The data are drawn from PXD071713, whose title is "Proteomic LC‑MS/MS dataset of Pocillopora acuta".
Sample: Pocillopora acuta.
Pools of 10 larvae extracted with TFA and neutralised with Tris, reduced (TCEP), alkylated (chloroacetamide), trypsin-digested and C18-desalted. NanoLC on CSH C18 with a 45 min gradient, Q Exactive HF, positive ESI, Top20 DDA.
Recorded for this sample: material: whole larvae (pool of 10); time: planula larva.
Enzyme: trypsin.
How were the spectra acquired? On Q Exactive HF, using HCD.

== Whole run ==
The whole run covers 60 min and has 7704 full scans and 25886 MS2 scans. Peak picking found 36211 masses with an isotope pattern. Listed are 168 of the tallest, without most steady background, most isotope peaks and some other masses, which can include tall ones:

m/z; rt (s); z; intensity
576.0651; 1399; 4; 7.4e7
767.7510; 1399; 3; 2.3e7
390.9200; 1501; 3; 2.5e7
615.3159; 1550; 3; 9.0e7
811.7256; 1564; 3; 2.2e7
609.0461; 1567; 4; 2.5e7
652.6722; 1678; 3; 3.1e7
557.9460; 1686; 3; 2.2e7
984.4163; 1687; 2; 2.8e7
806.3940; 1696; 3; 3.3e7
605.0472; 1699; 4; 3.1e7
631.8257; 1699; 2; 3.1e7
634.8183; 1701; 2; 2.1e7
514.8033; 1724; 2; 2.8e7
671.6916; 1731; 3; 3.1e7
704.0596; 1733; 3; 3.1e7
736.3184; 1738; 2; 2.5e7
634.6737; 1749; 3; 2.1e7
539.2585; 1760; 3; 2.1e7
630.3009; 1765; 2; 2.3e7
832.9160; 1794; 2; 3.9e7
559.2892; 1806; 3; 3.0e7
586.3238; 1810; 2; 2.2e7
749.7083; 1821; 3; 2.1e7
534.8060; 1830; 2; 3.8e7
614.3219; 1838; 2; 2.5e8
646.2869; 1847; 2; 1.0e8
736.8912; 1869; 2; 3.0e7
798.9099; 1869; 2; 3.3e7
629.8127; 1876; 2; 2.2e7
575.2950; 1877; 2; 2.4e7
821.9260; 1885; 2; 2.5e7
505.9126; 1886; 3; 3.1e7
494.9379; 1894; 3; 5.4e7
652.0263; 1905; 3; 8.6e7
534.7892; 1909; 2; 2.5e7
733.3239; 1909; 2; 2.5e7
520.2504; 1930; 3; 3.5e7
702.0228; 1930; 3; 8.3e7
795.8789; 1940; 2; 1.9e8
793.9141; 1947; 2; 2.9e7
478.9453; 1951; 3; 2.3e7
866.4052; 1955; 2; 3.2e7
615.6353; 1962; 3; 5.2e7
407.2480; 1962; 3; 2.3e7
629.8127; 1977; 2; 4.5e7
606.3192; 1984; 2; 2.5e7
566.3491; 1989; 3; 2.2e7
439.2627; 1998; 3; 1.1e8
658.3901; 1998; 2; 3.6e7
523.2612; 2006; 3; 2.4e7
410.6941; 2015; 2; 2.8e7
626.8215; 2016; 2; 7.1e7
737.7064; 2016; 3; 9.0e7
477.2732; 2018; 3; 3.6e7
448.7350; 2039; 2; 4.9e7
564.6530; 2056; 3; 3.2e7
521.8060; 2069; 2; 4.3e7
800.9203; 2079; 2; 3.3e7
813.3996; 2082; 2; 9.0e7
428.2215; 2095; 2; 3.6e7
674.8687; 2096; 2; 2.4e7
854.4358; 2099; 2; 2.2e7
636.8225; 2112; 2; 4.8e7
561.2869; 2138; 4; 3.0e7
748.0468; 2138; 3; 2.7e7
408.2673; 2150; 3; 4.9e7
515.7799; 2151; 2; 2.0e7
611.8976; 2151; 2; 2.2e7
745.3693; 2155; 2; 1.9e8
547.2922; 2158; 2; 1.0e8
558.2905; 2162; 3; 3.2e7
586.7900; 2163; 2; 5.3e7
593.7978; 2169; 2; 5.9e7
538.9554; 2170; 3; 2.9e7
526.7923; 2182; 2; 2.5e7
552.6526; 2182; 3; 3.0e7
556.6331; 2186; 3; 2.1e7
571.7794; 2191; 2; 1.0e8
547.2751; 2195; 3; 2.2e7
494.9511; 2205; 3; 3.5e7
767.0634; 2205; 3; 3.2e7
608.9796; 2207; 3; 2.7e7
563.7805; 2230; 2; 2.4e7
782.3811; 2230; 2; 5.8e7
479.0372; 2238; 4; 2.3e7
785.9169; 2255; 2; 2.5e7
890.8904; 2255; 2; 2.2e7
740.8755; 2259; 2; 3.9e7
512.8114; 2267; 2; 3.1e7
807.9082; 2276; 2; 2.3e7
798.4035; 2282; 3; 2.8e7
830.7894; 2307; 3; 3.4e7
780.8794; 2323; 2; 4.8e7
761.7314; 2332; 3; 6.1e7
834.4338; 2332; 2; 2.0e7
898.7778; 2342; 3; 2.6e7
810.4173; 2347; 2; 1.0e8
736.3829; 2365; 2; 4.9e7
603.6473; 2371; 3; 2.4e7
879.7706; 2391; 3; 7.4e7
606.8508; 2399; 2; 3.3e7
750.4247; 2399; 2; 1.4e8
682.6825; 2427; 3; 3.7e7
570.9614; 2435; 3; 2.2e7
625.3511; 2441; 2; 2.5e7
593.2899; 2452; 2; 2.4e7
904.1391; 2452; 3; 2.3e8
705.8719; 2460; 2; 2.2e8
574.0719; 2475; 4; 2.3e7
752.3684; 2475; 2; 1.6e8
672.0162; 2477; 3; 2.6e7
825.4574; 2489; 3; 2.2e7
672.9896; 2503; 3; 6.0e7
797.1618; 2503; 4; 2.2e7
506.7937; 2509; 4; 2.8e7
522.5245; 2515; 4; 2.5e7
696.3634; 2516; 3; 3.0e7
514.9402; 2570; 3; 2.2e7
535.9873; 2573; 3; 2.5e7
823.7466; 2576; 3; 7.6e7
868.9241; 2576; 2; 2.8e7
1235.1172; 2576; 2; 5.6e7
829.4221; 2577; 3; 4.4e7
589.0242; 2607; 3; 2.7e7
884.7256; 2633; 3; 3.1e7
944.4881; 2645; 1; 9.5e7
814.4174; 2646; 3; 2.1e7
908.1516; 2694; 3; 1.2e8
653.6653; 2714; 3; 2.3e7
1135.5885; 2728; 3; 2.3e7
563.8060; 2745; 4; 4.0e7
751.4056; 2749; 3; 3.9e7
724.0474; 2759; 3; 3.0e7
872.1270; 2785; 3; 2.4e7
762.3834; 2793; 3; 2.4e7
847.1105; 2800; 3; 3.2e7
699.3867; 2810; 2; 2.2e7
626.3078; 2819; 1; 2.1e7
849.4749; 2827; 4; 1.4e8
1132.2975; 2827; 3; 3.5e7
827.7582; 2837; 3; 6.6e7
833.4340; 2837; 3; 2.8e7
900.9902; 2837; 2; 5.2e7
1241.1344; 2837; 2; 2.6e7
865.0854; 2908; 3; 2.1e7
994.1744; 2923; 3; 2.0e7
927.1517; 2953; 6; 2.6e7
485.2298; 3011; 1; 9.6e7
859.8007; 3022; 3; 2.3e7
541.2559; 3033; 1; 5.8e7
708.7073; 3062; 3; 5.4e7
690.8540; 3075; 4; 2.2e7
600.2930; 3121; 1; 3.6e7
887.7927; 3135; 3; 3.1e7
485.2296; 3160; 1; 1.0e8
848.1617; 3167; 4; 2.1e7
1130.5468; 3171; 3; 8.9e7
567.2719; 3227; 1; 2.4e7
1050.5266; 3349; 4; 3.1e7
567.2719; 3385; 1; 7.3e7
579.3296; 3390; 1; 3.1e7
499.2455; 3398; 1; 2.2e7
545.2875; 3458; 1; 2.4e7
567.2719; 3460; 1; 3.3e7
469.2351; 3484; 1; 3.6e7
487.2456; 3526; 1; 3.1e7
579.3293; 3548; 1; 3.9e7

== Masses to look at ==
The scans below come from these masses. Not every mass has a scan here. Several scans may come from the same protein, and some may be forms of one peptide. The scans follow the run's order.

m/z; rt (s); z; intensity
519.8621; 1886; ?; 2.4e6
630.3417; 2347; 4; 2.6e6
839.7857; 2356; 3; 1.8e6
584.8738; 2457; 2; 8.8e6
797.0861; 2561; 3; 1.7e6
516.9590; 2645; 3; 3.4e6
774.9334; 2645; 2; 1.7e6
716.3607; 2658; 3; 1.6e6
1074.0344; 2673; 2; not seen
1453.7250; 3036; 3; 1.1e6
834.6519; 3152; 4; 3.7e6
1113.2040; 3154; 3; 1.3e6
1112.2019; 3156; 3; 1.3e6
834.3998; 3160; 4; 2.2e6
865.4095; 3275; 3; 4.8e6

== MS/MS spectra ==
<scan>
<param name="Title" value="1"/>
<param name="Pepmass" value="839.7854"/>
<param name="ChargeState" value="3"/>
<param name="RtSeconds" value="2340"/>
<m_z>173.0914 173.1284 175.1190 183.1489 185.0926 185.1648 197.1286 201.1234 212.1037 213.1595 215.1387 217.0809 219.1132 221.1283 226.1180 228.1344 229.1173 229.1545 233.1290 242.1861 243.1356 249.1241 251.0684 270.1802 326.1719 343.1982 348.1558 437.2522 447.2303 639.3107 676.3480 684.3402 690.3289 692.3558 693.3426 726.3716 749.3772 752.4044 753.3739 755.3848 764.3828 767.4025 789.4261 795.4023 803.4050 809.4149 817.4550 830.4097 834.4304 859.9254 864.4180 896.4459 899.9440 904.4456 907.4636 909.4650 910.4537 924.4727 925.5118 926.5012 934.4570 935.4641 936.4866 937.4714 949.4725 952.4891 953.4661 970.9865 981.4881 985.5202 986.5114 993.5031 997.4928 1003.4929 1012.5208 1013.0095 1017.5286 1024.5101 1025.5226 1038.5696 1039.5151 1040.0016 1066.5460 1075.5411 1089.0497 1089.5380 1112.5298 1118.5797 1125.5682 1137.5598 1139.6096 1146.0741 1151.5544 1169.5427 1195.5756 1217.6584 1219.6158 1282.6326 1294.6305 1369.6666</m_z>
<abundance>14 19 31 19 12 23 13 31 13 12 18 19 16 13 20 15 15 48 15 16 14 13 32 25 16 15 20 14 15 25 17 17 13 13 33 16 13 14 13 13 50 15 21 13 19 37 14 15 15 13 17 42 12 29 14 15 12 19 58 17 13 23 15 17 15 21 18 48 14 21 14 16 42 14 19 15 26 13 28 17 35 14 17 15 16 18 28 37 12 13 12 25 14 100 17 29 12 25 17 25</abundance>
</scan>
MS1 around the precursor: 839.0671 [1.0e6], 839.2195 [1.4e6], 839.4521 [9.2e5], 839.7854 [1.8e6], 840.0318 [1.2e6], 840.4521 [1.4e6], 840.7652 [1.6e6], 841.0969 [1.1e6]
Candidates, best first:
* KIKVLGPYTFSIGDTSGLSDYVR with an M+1 precursor (prob. 99%)
Labelled peaks:
| m/z | ion |
|---|---|
| 175.1190 | y1 |
| 242.1861 | b2 |
| 270.1802 | int(VLG) |
| 437.2522 | y3 |
| 639.3107 | y5 |
| 752.4044 | y6 |
| 809.4149 | y7 |
| 896.4459 | y8 |
| 997.4928 | y9 |
| 1024.5101 | y19++ |
| 1112.5298 | y10 |
| 1169.5427 | y11 |
| 1282.6326 | y12 |
| 1369.6666 | y13 |

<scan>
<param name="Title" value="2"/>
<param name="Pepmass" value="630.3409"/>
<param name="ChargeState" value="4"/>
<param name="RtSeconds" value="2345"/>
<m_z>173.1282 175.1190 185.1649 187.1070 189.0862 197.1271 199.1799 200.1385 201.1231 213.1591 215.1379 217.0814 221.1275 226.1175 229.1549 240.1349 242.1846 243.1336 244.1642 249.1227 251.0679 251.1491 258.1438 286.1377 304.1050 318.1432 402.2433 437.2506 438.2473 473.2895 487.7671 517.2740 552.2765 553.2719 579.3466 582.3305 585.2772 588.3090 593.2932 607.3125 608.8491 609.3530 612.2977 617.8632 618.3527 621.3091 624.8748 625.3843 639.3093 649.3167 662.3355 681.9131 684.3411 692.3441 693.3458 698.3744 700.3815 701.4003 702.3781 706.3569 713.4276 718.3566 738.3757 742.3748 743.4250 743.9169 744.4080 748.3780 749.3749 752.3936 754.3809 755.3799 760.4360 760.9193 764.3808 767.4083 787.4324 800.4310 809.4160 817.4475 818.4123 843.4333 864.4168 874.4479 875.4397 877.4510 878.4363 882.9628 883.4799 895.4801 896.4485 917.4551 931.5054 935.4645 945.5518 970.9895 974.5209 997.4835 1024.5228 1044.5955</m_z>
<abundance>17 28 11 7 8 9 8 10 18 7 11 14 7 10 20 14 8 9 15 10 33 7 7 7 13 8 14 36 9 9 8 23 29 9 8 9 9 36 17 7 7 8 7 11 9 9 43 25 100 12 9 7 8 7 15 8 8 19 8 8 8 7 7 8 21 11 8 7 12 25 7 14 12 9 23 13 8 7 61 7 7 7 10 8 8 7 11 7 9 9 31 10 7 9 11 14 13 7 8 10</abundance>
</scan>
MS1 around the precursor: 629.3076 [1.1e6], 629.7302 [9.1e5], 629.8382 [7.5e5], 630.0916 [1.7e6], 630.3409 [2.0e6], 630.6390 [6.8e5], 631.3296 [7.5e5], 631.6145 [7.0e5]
Candidates, best first:
* KIKVLGPYTFSIGDTSGLSDYVR with an M+2 precursor (prob. 99%)
Labelled peaks:
| m/z | ion |
|---|---|
| 175.1190 | y1 |
| 240.1349 | int(SIG-H2O) |
| 242.1846 | b2 |
| 258.1438 | int(SIG) |
| 286.1377 | int(IGD) |
| 318.1432 | int(GPY) |
| 437.2506 | y3 |
| 552.2765 | y4 |
| 585.2772 | y11++ |
| 609.3530 | b11-NH3++ |
| 617.8632 | b11++ |
| 639.3093 | y5 |
| 752.3936 | y6 |
| 760.4360 | b14++ |
| 809.4160 | y7 |
| 878.4363 | y8-H2O |
| 896.4485 | y8 |
| 974.5209 | b19-NH3++ |
| 997.4835 | y9 |

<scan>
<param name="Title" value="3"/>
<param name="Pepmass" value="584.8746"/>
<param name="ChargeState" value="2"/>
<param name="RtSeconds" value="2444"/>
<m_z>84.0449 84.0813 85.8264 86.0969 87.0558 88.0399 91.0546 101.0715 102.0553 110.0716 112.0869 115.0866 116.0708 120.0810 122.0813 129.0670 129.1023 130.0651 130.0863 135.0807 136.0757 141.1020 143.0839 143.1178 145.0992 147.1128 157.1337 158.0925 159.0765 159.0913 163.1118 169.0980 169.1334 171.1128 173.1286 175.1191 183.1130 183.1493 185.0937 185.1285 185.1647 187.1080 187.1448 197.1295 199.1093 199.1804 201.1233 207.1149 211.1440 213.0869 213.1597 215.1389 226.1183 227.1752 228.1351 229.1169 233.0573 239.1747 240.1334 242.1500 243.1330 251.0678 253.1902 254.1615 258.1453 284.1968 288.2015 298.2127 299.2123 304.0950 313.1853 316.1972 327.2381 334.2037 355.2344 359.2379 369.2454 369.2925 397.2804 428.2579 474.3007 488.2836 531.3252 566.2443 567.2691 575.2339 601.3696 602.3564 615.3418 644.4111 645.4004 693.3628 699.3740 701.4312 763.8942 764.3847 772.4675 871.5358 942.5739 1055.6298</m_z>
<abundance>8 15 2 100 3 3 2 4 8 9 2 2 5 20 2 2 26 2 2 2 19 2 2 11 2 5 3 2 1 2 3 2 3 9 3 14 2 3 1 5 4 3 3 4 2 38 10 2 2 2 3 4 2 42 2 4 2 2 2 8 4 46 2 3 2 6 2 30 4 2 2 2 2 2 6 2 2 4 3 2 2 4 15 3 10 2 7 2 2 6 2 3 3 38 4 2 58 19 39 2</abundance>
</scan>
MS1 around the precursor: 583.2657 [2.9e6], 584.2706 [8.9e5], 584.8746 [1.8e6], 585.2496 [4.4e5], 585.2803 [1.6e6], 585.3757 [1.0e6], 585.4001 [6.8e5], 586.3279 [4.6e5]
Candidates, best first:
* LLAVAGLGSIVR (prob. 99%)
Labelled peaks:
| m/z | ion |
|---|---|
| 86.0969 | imm. L/I |
| 101.0715 | int(AG-CO) |
| 112.0869 | imm. R-NH3 |
| 129.0670 | int(AG) |
| 143.1178 | int(AV-CO) |
| 157.1337 | int(LA-CO) |
| 158.0925 | y1-NH3 |
| 171.1128 | int(AV) |
| 173.1286 | int(SI-CO) |
| 175.1191 | y1 |
| 183.1130 | int(SI-H2O) |
| 185.1285 | int(LA) |
| 185.1647 | int(IV-CO) |
| 199.1804 | a2 |
| 201.1233 | int(SI) |
| 213.1597 | int(IV) |
| 227.1752 | b2 |
| 228.1351 | int(VAG) |
| 240.1334 | int(LGS-H2O) |
| 242.1500 | int(AVA) |
| 258.1453 | int(LGS) |
| 284.1968 | int(LAV) |
| 298.2127 | b3 |
| 355.2344 | int(LAVA) |
| 397.2804 | b4 |
| 474.3007 | y4 |
| 531.3252 | y5 |
| 644.4111 | y6 |
| 701.4312 | y7 |
| 772.4675 | y8 |
| 871.5358 | y9 |
| 942.5739 | y10 |

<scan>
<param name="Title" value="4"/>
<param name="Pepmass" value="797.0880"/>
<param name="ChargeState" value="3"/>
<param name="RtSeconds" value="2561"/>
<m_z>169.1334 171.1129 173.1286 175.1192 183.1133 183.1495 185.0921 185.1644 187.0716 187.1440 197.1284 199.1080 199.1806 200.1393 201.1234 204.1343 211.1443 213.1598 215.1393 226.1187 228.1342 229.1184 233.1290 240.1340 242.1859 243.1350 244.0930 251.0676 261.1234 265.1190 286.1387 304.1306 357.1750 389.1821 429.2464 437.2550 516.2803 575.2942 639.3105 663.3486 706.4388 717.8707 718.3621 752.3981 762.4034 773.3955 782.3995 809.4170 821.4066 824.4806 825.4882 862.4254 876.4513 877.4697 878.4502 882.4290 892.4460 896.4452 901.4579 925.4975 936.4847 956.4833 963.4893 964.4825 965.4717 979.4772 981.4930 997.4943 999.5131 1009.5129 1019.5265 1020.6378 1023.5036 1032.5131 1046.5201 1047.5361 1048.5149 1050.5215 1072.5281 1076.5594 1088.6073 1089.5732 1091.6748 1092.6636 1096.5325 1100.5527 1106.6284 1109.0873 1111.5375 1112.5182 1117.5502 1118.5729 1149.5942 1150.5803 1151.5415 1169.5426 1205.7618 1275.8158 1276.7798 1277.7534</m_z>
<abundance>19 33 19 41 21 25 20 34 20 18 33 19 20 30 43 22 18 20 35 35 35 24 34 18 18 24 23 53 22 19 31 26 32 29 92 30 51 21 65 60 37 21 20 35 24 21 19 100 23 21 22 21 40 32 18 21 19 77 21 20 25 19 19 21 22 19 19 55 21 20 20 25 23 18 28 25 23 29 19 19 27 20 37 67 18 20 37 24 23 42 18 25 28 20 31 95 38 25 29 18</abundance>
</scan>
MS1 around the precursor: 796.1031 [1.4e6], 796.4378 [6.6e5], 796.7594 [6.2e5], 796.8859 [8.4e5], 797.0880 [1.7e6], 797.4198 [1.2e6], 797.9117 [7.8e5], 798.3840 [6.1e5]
Candidates, best first:
* IKVLGPYTFSIGDTSGLSDYVR with an M+1 precursor (prob. 99%)
Labelled peaks:
| m/z | ion |
|---|---|
| 175.1192 | y1 |
| 242.1859 | b2 |
| 286.1387 | int(IGD) |
| 437.2550 | y3 |
| 639.3105 | y5 |
| 752.3981 | y6 |
| 809.4170 | y7 |
| 878.4502 | y8-H2O |
| 896.4452 | y8 |
| 979.4772 | y9-H2O |
| 997.4943 | y9 |
| 1088.6073 | b10-H2O |
| 1106.6284 | b10 |
| 1112.5182 | y10 |
| 1151.5415 | y11-H2O |
| 1169.5426 | y11 |

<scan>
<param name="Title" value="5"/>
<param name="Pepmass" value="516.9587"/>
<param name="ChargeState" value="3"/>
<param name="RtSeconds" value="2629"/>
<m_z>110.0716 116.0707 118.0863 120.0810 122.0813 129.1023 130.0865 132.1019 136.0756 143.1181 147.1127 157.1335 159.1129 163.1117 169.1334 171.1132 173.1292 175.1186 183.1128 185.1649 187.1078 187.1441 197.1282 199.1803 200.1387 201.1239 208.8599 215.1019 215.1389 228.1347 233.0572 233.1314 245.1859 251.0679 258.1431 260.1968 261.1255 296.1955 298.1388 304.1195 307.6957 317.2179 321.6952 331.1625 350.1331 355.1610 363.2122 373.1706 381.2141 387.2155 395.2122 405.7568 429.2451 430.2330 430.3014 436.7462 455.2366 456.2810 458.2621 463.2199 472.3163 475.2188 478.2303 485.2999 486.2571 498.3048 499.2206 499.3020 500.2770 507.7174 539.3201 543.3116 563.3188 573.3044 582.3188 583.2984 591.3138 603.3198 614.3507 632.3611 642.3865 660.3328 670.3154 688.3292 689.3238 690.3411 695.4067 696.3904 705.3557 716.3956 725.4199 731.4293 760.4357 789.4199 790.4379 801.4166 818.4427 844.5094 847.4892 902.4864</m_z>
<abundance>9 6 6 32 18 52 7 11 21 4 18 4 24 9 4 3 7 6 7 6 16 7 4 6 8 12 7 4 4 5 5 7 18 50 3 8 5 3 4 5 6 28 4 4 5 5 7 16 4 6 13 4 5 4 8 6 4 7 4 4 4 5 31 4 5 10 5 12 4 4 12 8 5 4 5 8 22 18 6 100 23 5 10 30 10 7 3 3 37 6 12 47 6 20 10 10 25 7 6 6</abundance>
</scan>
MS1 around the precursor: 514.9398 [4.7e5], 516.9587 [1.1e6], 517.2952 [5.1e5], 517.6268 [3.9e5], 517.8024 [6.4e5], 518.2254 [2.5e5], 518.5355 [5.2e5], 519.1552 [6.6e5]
Candidates, best first:
* KSDFLNLVDSIGLK (prob. 99%)
Labelled peaks:
| m/z | ion |
|---|---|
| 120.0810 | imm. F |
| 129.1023 | y1-H2O |
| 130.0865 | y1-NH3 |
| 147.1127 | y1 |
| 159.1129 | y3++ |
| 258.1431 | int(SIG) |
| 260.1968 | y2 |
| 317.2179 | y3 |
| 331.1625 | b3 |
| 350.1331 | int(SDF) |
| 373.1706 | int(DSIG) |
| 430.3014 | y4 |
| 463.2199 | int(SDFL) |
| 478.2303 | b4 |
| 563.3188 | a5 |
| 573.3044 | b5-H2O |
| 591.3138 | b5 |
| 614.3507 | y6-H2O |
| 632.3611 | y6 |
| 688.3292 | b6-NH3 |
| 705.3557 | b6 |
| 731.4293 | y7 |
| 801.4166 | b7-NH3 |
| 818.4427 | b7 |
| 844.5094 | y8 |

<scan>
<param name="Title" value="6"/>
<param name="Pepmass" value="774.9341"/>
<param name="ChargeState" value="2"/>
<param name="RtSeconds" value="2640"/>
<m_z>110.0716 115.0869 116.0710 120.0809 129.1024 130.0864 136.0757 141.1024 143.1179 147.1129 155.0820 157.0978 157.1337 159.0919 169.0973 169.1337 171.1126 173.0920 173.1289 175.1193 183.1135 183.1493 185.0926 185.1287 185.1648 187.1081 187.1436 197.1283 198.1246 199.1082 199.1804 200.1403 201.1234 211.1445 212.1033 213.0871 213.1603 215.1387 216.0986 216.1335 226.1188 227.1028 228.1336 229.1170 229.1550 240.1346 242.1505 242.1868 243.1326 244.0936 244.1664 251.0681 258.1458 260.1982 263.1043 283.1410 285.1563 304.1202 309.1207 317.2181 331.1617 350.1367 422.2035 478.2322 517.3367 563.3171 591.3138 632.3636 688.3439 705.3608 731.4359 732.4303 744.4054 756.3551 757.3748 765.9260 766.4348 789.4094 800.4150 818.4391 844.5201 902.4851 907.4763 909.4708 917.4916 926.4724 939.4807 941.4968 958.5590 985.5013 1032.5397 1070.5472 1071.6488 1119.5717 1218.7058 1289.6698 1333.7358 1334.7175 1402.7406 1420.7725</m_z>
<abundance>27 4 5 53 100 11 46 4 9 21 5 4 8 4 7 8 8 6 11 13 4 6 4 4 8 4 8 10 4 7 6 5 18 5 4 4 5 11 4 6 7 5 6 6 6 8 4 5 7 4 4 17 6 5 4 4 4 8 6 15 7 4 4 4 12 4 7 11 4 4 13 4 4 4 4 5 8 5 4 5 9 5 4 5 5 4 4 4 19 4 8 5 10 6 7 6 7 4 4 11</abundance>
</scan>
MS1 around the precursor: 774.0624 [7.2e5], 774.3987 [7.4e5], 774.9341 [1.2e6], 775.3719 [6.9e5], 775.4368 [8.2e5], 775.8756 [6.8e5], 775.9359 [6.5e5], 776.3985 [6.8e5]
Same neutral mass as scan 5, in a different charge state and at about the same time. Shared peaks include that scan's b6, b7, y1, y2, y3, y6, y7 and y8.
Candidates, best first:
* KSDFLNLVDSIGLK (prob. 99%)
Labelled peaks:
| m/z | ion |
|---|---|
| 120.0809 | imm. F |
| 129.1024 | y1-H2O |
| 130.0864 | y1-NH3 |
| 147.1129 | y1 |
| 198.1246 | b2-H2O |
| 199.1082 | b2-NH3 |
| 216.1335 | b2 |
| 240.1346 | int(SIG-H2O) |
| 242.1868 | y2-H2O |
| 258.1458 | int(SIG) |
| 260.1982 | y2 |
| 317.2181 | y3 |
| 331.1617 | b3 |
| 350.1367 | int(SDF) |
| 478.2322 | b4 |
| 517.3367 | y5 |
| 563.3171 | a5 |
| 591.3138 | b5 |
| 632.3636 | y6 |
| 705.3608 | b6 |
| 731.4359 | y7 |
| 765.9260 | parent-H2O++ |
| 766.4348 | parent-NH3++ |
| 818.4391 | b7 |
| 844.5201 | y8 |
| 958.5590 | y9 |
| 1032.5397 | b9 |
| 1071.6488 | y10 |
| 1119.5717 | b10 |
| 1218.7058 | y11 |
| 1289.6698 | b12 |
| 1333.7358 | y12 |
| 1402.7406 | b13 |
| 1420.7725 | y13 |

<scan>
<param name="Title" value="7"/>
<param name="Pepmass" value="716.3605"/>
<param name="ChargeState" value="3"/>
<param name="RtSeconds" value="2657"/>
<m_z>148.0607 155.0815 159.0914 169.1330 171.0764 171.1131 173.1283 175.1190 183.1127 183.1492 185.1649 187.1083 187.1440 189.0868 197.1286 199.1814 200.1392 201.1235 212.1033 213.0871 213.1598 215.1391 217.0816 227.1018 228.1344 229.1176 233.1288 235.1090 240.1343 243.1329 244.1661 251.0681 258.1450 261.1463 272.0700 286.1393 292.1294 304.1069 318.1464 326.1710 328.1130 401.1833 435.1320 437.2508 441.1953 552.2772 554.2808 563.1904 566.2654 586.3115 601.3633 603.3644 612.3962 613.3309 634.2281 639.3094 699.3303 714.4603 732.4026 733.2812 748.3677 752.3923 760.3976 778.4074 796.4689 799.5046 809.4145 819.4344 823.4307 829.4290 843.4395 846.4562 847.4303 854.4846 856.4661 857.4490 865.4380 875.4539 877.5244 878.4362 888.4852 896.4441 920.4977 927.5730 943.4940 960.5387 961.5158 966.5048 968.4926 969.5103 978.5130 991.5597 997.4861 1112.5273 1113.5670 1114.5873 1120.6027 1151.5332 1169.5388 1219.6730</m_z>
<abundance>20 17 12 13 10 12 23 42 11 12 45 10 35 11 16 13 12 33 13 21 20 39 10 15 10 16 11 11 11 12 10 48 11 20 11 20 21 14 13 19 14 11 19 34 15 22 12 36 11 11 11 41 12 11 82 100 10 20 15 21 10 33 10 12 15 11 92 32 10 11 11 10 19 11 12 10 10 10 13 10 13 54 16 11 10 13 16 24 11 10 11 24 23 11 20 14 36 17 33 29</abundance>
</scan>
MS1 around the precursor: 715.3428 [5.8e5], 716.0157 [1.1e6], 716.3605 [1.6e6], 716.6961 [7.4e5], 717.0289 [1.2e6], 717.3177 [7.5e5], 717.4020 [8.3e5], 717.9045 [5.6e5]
Candidates, best first:
* VLGPYTFSIGDTSGLSDYVR (prob. 99%)
Labelled peaks:
| m/z | ion |
|---|---|
| 175.1190 | y1 |
| 185.1649 | a2 |
| 213.1598 | b2 |
| 240.1343 | int(SIG-H2O) |
| 258.1450 | int(SIG) |
| 286.1393 | int(IGD) |
| 318.1464 | int(GPY) |
| 437.2508 | y3 |
| 552.2772 | y4 |
| 613.3309 | b6-H2O |
| 639.3094 | y5 |
| 752.3923 | y6 |
| 760.3976 | b7-H2O |
| 778.4074 | b7 |
| 809.4145 | y7 |
| 847.4303 | b8-H2O |
| 865.4380 | b8 |
| 878.4362 | y8-H2O |
| 896.4441 | y8 |
| 997.4861 | y9 |
| 1112.5273 | y10 |
| 1151.5332 | y11-H2O |
| 1169.5388 | y11 |

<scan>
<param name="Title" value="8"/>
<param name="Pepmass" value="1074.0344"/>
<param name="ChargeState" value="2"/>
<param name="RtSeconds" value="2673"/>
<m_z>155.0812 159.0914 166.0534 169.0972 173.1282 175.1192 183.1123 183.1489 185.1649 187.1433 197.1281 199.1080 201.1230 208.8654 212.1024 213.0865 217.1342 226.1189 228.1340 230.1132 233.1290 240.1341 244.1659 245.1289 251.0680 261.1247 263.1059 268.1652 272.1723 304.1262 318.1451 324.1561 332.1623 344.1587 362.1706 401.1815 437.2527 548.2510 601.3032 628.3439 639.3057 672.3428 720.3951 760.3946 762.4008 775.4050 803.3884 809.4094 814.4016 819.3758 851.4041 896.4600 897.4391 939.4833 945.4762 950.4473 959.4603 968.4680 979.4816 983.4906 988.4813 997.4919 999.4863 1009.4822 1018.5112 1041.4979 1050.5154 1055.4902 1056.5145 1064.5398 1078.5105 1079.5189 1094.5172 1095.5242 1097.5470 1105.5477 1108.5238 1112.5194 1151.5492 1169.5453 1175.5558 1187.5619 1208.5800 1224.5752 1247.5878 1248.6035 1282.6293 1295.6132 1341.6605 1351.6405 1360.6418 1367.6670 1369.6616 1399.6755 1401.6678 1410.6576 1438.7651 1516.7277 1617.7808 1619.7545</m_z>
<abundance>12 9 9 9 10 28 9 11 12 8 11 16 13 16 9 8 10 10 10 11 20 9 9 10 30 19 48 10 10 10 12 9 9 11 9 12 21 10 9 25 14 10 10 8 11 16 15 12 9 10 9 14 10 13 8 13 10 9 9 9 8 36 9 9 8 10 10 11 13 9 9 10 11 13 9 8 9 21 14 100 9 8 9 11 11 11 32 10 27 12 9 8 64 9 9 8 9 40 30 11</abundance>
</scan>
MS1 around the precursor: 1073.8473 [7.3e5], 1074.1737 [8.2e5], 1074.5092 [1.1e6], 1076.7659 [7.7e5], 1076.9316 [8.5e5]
Same neutral mass as scan 7, in a different charge state and at about the same time. Shared peaks include scan 7's y1, y3, y5, y7, y8, y9, y10 and y11.
Candidates, best first:
* VLGPYTFSIGDTSGLSDYVR (prob. 99%)
Labelled peaks:
| m/z | ion |
|---|---|
| 175.1192 | y1 |
| 185.1649 | a2 |
| 268.1652 | int(LGP) |
| 318.1451 | int(GPY) |
| 344.1587 | int(PYT-H2O) |
| 362.1706 | int(PYT) |
| 437.2527 | y3 |
| 548.2510 | y10-NH3++ |
| 639.3057 | y5 |
| 760.3946 | b7-H2O |
| 809.4094 | y7 |
| 896.4600 | y8 |
| 959.4603 | y18-NH3++ |
| 979.4816 | y9-H2O |
| 997.4919 | y9 |
| 1094.5172 | y10-H2O |
| 1095.5242 | y10-H2O 13C |
| 1112.5194 | y10 |
| 1151.5492 | y11-H2O |
| 1169.5453 | y11 |
| 1282.6293 | y12 |
| 1351.6405 | y13-H2O |
| 1369.6616 | y13 |
| 1516.7277 | y14 |
| 1617.7808 | y15 |

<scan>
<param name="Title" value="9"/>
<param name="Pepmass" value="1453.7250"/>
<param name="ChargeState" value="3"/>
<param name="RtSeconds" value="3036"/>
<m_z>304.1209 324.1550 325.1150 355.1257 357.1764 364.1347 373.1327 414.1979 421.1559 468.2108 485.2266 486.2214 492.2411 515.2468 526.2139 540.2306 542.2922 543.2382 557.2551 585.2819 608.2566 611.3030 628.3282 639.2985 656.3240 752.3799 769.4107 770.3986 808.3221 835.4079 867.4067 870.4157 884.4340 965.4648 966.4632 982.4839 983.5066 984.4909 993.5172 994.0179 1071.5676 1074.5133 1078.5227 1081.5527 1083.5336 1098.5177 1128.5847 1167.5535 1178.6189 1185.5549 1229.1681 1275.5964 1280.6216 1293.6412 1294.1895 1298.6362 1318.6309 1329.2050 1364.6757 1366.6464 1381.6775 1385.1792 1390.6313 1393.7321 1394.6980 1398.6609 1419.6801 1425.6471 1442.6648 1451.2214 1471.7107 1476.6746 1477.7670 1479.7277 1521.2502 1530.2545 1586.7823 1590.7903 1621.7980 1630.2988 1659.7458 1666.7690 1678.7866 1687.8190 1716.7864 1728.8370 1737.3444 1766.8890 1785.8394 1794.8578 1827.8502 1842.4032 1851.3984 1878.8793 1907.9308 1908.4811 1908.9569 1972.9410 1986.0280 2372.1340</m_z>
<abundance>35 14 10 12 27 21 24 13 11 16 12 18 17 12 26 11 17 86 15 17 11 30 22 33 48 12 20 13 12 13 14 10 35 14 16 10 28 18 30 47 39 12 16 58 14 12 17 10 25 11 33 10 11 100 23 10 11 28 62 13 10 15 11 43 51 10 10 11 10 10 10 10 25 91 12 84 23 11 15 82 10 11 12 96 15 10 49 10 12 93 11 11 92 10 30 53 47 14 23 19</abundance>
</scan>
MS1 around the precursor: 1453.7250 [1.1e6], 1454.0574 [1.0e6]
Candidates, best first:
* AVENEILDVDSLTGDEAETTLRPPSNLIAPDVFTLEESTR with an M+2 precursor (prob. 99%)
Labelled peaks:
| m/z | ion |
|---|---|
| 355.1257 | int(ENE-H2O) |
| 357.1764 | int(NEI) |
| 373.1327 | int(ENE) |
| 414.1979 | b4 |
| 486.2214 | int(ENEI) |
| 492.2411 | y4 |
| 515.2468 | a5 |
| 526.2139 | b5-NH3 |
| 543.2382 | b5 |
| 628.3282 | a6 |
| 639.2985 | b6-NH3 |
| 656.3240 | b6 |
| 752.3799 | b7-NH3 |
| 769.4107 | b7 |
| 835.4079 | y7 |
| 867.4067 | b8-NH3 |
| 884.4340 | b8 |
| 965.4648 | y8-NH3 |
| 966.4632 | b9-NH3 |
| 982.4839 | y8 |
| 983.5066 | b9 |
| 984.4909 | y18-H2O++ |
| 993.5172 | y18++ |
| 994.0179 | y18++ 13C |
| 1071.5676 | y19++ |
| 1081.5527 | y9 |
| 1098.5177 | b10 |
| 1167.5535 | b11-H2O |
| 1178.6189 | y21++ |
| 1185.5549 | b11 |
| 1229.1681 | y22++ |
| 1275.5964 | y11-H2O |
| 1280.6216 | b12-H2O |
| 1293.6412 | y11 |
| 1298.6362 | b12 |
| 1318.6309 | b25-NH3++ |
| 1329.2050 | y24++ |
| 1364.6757 | y12 |
| 1381.6775 | b13-H2O |
| 1385.1792 | y25-NH3++ |
| 1393.7321 | y25++ |
| 1451.2214 | y26++ |
| 1477.7670 | y13 |
| 1479.7277 | y27++ |
| 1521.2502 | y28-H2O++ |
| 1530.2545 | y28++ |
| 1586.7823 | y29++ |
| 1621.7980 | y30-NH3++ |
| 1630.2988 | y30++ |
| 1687.8190 | y31++ |
| 1728.8370 | y32-NH3++ |
| 1737.3444 | y32++ |
| 1794.8578 | y33++ |
| 1842.4032 | y34-H2O++ |
| 1851.3984 | y34++ |
| 1907.9308 | y35++ |
| 1986.0280 | y18 |
| 2372.1340 | b22 |

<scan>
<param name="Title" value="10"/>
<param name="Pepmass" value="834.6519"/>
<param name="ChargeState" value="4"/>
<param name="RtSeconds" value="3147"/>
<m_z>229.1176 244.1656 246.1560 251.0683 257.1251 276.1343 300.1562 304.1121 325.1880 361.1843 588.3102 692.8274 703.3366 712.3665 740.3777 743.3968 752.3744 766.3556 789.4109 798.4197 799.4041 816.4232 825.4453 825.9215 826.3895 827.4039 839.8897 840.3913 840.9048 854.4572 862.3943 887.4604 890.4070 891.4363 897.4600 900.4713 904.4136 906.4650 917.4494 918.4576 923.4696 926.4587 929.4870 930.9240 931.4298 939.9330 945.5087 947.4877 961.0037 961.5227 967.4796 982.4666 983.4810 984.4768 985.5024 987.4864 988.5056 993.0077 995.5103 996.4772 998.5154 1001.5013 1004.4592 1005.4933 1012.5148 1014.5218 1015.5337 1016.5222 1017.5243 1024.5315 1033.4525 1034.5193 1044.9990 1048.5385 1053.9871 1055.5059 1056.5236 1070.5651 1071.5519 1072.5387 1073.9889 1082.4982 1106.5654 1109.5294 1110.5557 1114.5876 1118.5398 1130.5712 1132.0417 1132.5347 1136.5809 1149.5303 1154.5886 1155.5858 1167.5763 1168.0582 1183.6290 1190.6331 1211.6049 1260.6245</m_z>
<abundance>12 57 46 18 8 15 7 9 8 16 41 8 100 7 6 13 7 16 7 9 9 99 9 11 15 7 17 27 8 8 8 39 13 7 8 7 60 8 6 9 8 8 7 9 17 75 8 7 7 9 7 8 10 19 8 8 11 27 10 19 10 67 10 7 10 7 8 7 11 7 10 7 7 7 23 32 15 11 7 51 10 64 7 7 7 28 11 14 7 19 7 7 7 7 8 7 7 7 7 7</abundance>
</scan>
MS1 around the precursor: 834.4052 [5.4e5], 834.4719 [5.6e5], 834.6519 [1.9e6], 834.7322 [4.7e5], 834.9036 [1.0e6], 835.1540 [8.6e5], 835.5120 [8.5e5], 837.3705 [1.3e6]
Candidates, best first:
* VGPETEKIYHDDFFEALDGVANALDNIDAR with an M+1 precursor (prob. 99%)
Labelled peaks:
| m/z | ion |
|---|---|
| 229.1176 | int(LD) |
| 246.1560 | y2 |
| 257.1251 | int(ANA) |
| 300.1562 | int(ALD) |
| 361.1843 | y3 |
| 588.3102 | y5 |
| 692.8274 | b12++ |
| 703.3366 | y6 |
| 766.3556 | b13++ |
| 798.4197 | y7-H2O |
| 799.4041 | y7-NH3 |
| 816.4232 | y7 |
| 839.8897 | b14++ |
| 840.3913 | b23+++ |
| 854.4572 | b8 |
| 887.4604 | y8 |
| 904.4136 | b15++ |
| 930.9240 | b16-H2O++ |
| 931.4298 | b16-NH3++ |
| 939.9330 | b16++ |
| 967.4796 | y18-NH3++ |
| 983.4810 | y9-H2O |
| 984.4768 | y9-NH3 |
| 996.4772 | b17++ |
| 1001.5013 | y9 |
| 1017.5243 | b9 |
| 1053.9871 | b18++ |
| 1055.5059 | y10-NH3 |
| 1072.5387 | y10 |
| 1073.9889 | b19-NH3++ |
| 1082.4982 | b19++ |
| 1132.0417 | b20++ |
| 1132.5347 | b20++ 13C |
| 1136.5809 | b10-H2O |
| 1154.5886 | b10 |
| 1155.5858 | b10 13C |
| 1211.6049 | y12-NH3 |

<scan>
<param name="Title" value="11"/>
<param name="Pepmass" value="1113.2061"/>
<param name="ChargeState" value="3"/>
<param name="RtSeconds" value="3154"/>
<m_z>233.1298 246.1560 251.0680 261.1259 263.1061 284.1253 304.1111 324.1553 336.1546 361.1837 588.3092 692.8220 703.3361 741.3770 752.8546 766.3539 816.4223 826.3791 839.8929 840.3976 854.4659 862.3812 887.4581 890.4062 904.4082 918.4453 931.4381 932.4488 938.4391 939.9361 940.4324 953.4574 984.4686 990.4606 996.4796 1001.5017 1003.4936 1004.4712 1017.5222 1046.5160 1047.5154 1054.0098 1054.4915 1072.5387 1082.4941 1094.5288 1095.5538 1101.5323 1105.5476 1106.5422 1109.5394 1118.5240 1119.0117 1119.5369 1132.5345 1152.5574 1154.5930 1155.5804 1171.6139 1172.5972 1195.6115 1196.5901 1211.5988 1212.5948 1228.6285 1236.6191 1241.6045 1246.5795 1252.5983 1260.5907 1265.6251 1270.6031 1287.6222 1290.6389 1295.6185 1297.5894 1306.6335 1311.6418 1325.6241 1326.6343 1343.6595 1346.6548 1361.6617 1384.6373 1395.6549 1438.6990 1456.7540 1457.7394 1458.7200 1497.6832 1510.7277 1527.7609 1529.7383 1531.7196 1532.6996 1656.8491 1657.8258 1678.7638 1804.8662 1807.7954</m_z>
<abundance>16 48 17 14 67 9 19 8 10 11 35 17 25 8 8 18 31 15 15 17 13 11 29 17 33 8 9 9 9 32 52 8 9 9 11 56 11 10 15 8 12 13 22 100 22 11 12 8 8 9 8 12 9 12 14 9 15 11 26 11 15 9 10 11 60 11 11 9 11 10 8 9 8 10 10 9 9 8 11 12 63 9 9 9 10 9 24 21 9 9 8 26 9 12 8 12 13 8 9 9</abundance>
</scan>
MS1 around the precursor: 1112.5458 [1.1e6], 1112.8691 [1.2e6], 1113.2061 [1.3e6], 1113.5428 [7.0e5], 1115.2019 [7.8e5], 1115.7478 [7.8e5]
Candidates, best first:
* VGPETEKIYHDDFFEALDGVANALDNIDAR with an M+3 precursor (prob. 99%)
Labelled peaks:
| m/z | ion |
|---|---|
| 246.1560 | y2 |
| 284.1253 | int(GPE) |
| 361.1837 | y3 |
| 588.3092 | y5 |
| 692.8220 | b12++ |
| 703.3361 | y6 |
| 741.3770 | b7 |
| 766.3539 | b13++ |
| 816.4223 | y7 |
| 839.8929 | b14++ |
| 840.3976 | b14++ 13C |
| 854.4659 | b8 |
| 887.4581 | y8 |
| 904.4082 | b15++ |
| 939.9361 | b16++ |
| 940.4324 | b16++ 13C |
| 984.4686 | y9-NH3 |
| 996.4796 | b17++ |
| 1001.5017 | y9 |
| 1017.5222 | b9 |
| 1072.5387 | y10 |
| 1082.4941 | b19++ |
| 1106.5422 | parent-NH3+++ |
| 1154.5930 | b10 |
| 1171.6139 | y11 |
| 1211.5988 | y12-NH3 |
| 1212.5948 | y12-NH3 13C |
| 1228.6285 | y12 |
| 1252.5983 | b11-NH3 |
| 1297.5894 | y23++ |
| 1325.6241 | y13-H2O |
| 1326.6343 | y13-NH3 |
| 1343.6595 | y13 |
| 1361.6617 | y24++ |
| 1384.6373 | b12 |
| 1456.7540 | y14 |
| 1510.7277 | y15-NH3 |
| 1527.7609 | y15 |
| 1531.7196 | b13 |
| 1532.6996 | y27-NH3++ |
| 1656.8491 | y16 |
| 1678.7638 | b14 |
| 1807.7954 | b15 |

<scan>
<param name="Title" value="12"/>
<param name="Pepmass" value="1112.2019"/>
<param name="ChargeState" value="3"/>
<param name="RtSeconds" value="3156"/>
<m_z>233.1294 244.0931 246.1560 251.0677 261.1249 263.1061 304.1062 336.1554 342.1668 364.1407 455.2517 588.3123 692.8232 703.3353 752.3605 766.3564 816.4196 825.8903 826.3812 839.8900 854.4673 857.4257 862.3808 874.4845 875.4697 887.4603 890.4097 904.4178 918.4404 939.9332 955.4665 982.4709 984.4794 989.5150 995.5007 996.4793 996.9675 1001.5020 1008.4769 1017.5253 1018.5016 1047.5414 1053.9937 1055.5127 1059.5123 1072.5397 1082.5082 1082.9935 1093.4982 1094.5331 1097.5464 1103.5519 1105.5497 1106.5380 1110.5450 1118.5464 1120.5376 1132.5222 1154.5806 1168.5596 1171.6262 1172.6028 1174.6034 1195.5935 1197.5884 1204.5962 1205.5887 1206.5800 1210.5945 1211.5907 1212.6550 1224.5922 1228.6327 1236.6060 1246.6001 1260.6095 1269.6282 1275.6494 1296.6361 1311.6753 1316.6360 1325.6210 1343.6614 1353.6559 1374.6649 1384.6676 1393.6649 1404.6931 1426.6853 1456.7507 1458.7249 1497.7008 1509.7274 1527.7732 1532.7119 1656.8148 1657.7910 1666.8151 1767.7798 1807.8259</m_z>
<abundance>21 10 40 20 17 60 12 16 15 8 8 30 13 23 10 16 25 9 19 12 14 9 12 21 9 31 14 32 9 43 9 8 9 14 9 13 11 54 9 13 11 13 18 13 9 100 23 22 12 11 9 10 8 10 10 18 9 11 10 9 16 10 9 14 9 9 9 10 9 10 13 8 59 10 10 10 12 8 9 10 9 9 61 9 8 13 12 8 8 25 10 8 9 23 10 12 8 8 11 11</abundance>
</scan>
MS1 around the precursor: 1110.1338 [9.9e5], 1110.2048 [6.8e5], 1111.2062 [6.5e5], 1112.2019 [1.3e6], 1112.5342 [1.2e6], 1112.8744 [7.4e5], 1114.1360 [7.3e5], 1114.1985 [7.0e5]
Candidates, best first:
* VGPETEKIYHDDFFEALDGVANALDNIDAR (prob. 99%)
Labelled peaks:
| m/z | ion |
|---|---|
| 246.1560 | y2 |
| 588.3123 | y5 |
| 692.8232 | b12++ |
| 703.3353 | y6 |
| 766.3564 | b13++ |
| 816.4196 | y7 |
| 839.8900 | b14++ |
| 854.4673 | b8 |
| 887.4603 | y8 |
| 904.4178 | b15++ |
| 939.9332 | b16++ |
| 984.4794 | y9-NH3 |
| 996.4793 | b17++ |
| 1001.5020 | y9 |
| 1017.5253 | b9 |
| 1053.9937 | b18++ |
| 1055.5127 | y10-NH3 |
| 1072.5397 | y10 |
| 1082.5082 | b19++ |
| 1106.5380 | parent-NH3+++ |
| 1154.5806 | b10 |
| 1171.6262 | y11 |
| 1210.5945 | y12-H2O |
| 1211.5907 | y12-NH3 |
| 1224.5922 | b22++ |
| 1228.6327 | y12 |
| 1269.6282 | b11 |
| 1316.6360 | b24++ |
| 1325.6210 | y13-H2O |
| 1343.6614 | y13 |
| 1456.7507 | y14 |
| 1527.7732 | y15 |
| 1532.7119 | y27-NH3++ |
| 1656.8148 | y16 |
| 1807.8259 | b15 |

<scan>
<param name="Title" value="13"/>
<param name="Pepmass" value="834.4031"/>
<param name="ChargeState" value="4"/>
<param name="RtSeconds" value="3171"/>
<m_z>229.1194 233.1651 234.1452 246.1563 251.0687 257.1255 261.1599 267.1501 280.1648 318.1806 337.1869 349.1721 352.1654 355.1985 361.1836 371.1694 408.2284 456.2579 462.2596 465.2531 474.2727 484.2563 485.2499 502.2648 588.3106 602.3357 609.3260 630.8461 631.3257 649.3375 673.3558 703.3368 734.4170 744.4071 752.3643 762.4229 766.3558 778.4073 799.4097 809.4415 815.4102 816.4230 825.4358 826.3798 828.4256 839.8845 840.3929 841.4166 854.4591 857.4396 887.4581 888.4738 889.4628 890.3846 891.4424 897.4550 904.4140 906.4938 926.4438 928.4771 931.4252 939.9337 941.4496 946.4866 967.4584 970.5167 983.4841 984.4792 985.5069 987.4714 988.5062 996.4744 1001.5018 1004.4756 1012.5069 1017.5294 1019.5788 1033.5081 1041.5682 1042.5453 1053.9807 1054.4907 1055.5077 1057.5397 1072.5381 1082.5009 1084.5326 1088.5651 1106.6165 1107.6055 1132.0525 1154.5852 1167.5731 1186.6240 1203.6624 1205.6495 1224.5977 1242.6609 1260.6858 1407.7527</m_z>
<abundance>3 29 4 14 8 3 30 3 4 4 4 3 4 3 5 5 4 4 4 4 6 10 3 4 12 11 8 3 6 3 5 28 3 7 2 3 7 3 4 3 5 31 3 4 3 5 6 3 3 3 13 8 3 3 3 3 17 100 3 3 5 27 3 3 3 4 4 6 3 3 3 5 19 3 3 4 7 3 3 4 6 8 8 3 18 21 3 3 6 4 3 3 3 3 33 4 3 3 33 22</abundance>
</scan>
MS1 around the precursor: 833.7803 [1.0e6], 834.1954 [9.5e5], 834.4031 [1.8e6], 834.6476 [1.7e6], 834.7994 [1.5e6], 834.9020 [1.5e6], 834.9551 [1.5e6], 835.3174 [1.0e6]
Same neutral mass as scan 12, in a different charge state and at about the same time. The peaks in common include that scan's b19++, y2, y5, y6, y7, y8, y9 and y10.
Candidates, best first:
* VGPETEKIYHDDFFEALDGVANALDNIDAR (prob. 98%)
Labelled peaks:
| m/z | ion |
|---|---|
| 246.1563 | y2 |
| 257.1255 | int(ANA) |
| 361.1836 | y3 |
| 456.2579 | y4-H2O |
| 474.2727 | y4 |
| 588.3106 | y5 |
| 703.3368 | y6 |
| 766.3558 | b13++ |
| 816.4230 | y7 |
| 839.8845 | b14++ |
| 840.3929 | b23+++ |
| 854.4591 | b8 |
| 887.4581 | y8 |
| 904.4140 | b15++ |
| 931.4252 | b16-NH3++ |
| 939.9337 | b16++ |
| 967.4584 | y18-NH3++ |
| 983.4841 | y9-H2O |
| 984.4792 | y9-NH3 |
| 987.4714 | b17-H2O++ |
| 996.4744 | b17++ |
| 1001.5018 | y9 |
| 1017.5294 | b9 |
| 1033.5081 | y19++ |
| 1053.9807 | b18++ |
| 1054.4907 | b18++ 13C |
| 1055.5077 | y10-NH3 |
| 1072.5381 | y10 |
| 1082.5009 | b19++ |
| 1154.5852 | b10 |
Further peaks fit a co-eluting peptide: IFFGPSIPSIFLDSK, 2+, precursor 834.46. Ions: y2 234.1452, b2 261.1599, y3 349.1721, b3 408.2284, y4 462.2596, b4 465.2531, y5 609.3260, b6 649.3375, b7 762.4229, y7 809.4415, y8 906.4938, y9 1019.5788, y10 1106.6165, y11 1203.6624, y12 1260.6858, y13 1407.7527

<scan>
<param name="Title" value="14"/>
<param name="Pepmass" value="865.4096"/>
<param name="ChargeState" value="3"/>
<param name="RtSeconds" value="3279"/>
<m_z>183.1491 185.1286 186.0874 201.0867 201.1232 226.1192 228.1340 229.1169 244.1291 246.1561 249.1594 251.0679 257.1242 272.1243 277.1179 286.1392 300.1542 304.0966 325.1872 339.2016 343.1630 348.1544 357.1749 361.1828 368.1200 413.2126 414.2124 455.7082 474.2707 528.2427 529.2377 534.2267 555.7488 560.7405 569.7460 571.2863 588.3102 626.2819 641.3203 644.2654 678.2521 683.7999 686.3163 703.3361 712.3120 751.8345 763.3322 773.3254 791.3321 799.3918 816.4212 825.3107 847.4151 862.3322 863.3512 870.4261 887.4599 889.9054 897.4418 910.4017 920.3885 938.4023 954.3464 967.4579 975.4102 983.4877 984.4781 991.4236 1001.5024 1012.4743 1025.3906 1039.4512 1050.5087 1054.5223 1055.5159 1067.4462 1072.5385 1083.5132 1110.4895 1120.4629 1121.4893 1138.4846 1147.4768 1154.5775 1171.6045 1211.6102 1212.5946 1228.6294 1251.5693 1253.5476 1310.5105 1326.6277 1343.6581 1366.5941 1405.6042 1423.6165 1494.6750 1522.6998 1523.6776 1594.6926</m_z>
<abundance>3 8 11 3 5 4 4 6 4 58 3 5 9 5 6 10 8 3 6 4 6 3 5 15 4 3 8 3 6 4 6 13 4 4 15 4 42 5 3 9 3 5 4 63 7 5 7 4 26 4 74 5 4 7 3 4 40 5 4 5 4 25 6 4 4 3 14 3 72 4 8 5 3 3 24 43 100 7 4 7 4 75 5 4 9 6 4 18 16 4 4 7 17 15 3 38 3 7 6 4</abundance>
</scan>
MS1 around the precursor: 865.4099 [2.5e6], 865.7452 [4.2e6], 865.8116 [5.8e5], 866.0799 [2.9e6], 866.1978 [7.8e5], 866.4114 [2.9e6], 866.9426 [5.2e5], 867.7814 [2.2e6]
Relative to scan 13, the neutral mass is about 740.38 Da lighter. The peaks in common include that scan's y3, y4, y5, y6, y7, y8, y9 and y10. Moved by the same mass, divided by the ion's charge: that scan's b10 to 414.2124 (b3 here), b15++ to 534.2267 (b8++ here), b16++ to 569.7460 (b9++ here), b17++ to 626.2819 (b10++ here), b18++ to 683.7999 (b11++ here).
Candidates, best first:
* IYHDDFFEALDGVANALDNIDAR (prob. 99%)
Labelled peaks:
| m/z | ion |
|---|---|
| 185.1286 | int(AL) |
| 186.0874 | int(AN) |
| 201.0867 | int(EA) |
| 201.1232 | int(LD-CO) |
| 228.1340 | int(NI) |
| 229.1169 | int(LD) |
| 246.1561 | y2 |
| 249.1594 | a2 |
| 257.1242 | int(ANA) |
| 272.1243 | int(DGV) |
| 277.1179 | int(FE) |
| 286.1392 | int(LDG) |
| 300.1542 | int(ALD) |
| 343.1630 | y6-H2O++ |
| 348.1544 | int(FEA) |
| 357.1749 | int(ALDG) |
| 361.1828 | y3 |
| 368.1200 | int(HDD) |
| 414.2124 | b3 |
| 474.2707 | y4 |
| 529.2377 | b4 |
| 534.2267 | b8++ |
| 560.7405 | b9-H2O++ |
| 569.7460 | b9++ |
| 571.2863 | y5-NH3 |
| 588.3102 | y5 |
| 626.2819 | b10++ |
| 644.2654 | b5 |
| 683.7999 | b11++ |
| 686.3163 | y6-NH3 |
| 703.3361 | y6 |
| 712.3120 | b12++ |
| 773.3254 | b6-H2O |
| 791.3321 | b6 |
| 799.3918 | y7-NH3 |
| 816.4212 | y7 |
| 870.4261 | y8-NH3 |
| 887.4599 | y8 |
| 889.9054 | b16++ |
| 920.3885 | b7-H2O |
| 938.4023 | b7 |
| 983.4877 | y9-H2O |
| 984.4781 | y9-NH3 |
| 1001.5024 | y9 |
| 1039.4512 | a8 |
| 1054.5223 | y10-H2O |
| 1055.5159 | y10-NH3 |
| 1067.4462 | b8 |
| 1072.5385 | y10 |
| 1110.4895 | a9 |
| 1138.4846 | b9 |
| 1154.5775 | y11-NH3 |
| 1171.6045 | y11 |
| 1211.6102 | y12-NH3 |
| 1228.6294 | y12 |
| 1251.5693 | b10 |
| 1326.6277 | y13-NH3 |
| 1343.6581 | y13 |
| 1366.5941 | b11 |
| 1405.6042 | b12-H2O |
| 1423.6165 | b12 |

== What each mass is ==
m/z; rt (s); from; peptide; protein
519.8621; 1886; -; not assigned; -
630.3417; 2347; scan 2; KIKVLGPYTFSIGDTSGLSDYVR with an M+2 precursor; E1 ubiquitin-activating enzyme (A0A3M6UQS3)
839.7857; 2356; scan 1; KIKVLGPYTFSIGDTSGLSDYVR with an M+1 precursor; E1 ubiquitin-activating enzyme (A0A3M6UQS3)
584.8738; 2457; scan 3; LLAVAGLGSIVR; Actin-related protein 2/3 complex subunit 5 (A0AAU9XBE9)
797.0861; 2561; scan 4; IKVLGPYTFSIGDTSGLSDYVR with an M+1 precursor; E1 ubiquitin-activating enzyme (A0A3M6UQS3)
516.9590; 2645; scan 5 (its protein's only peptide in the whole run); KSDFLNLVDSIGLK; Uncharacterized protein (A0A3M6UHC8) (rests on one peptide)
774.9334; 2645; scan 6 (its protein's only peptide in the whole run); KSDFLNLVDSIGLK; Uncharacterized protein (A0A3M6UHC8) (rests on one peptide)
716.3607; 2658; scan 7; VLGPYTFSIGDTSGLSDYVR; E1 ubiquitin-activating enzyme (A0A3M6UQS3)
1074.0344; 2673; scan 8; VLGPYTFSIGDTSGLSDYVR; E1 ubiquitin-activating enzyme (A0A3M6UQS3)
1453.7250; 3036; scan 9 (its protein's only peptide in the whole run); AVENEILDVDSLTGDEAETTLRPPSNLIAPDVFTLEESTR with an M+2 precursor; Uncharacterized protein (A0A3M6UHC8) (rests on one peptide)
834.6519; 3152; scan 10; VGPETEKIYHDDFFEALDGVANALDNIDAR with an M+1 precursor; E1 ubiquitin-activating enzyme (A0A3M6UQS3)
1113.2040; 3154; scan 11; VGPETEKIYHDDFFEALDGVANALDNIDAR with an M+3 precursor; E1 ubiquitin-activating enzyme (A0A3M6UQS3)
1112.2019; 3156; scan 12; VGPETEKIYHDDFFEALDGVANALDNIDAR; E1 ubiquitin-activating enzyme (A0A3M6UQS3)
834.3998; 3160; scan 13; VGPETEKIYHDDFFEALDGVANALDNIDAR; E1 ubiquitin-activating enzyme (A0A3M6UQS3)
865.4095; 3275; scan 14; IYHDDFFEALDGVANALDNIDAR; E1 ubiquitin-activating enzyme (A0A3M6UQS3)

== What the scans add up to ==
- Scans 1, 2, 4, 7, 8, 10, 11, 12, 13 and 14: 5 peptides of E1 ubiquitin-activating enzyme (pdam_00019099, A0A3M6UQS3, Pocillopora damicornis). These scans cover residues 270-292 and 478-507 of its 986 residues.
- Scans 5, 6 and 9: 2 peptides of Uncharacterized protein (pdam_00014229, A0A3M6UHC8, Pocillopora damicornis). These scans cover residues 2193-2246 of its 2617 residues.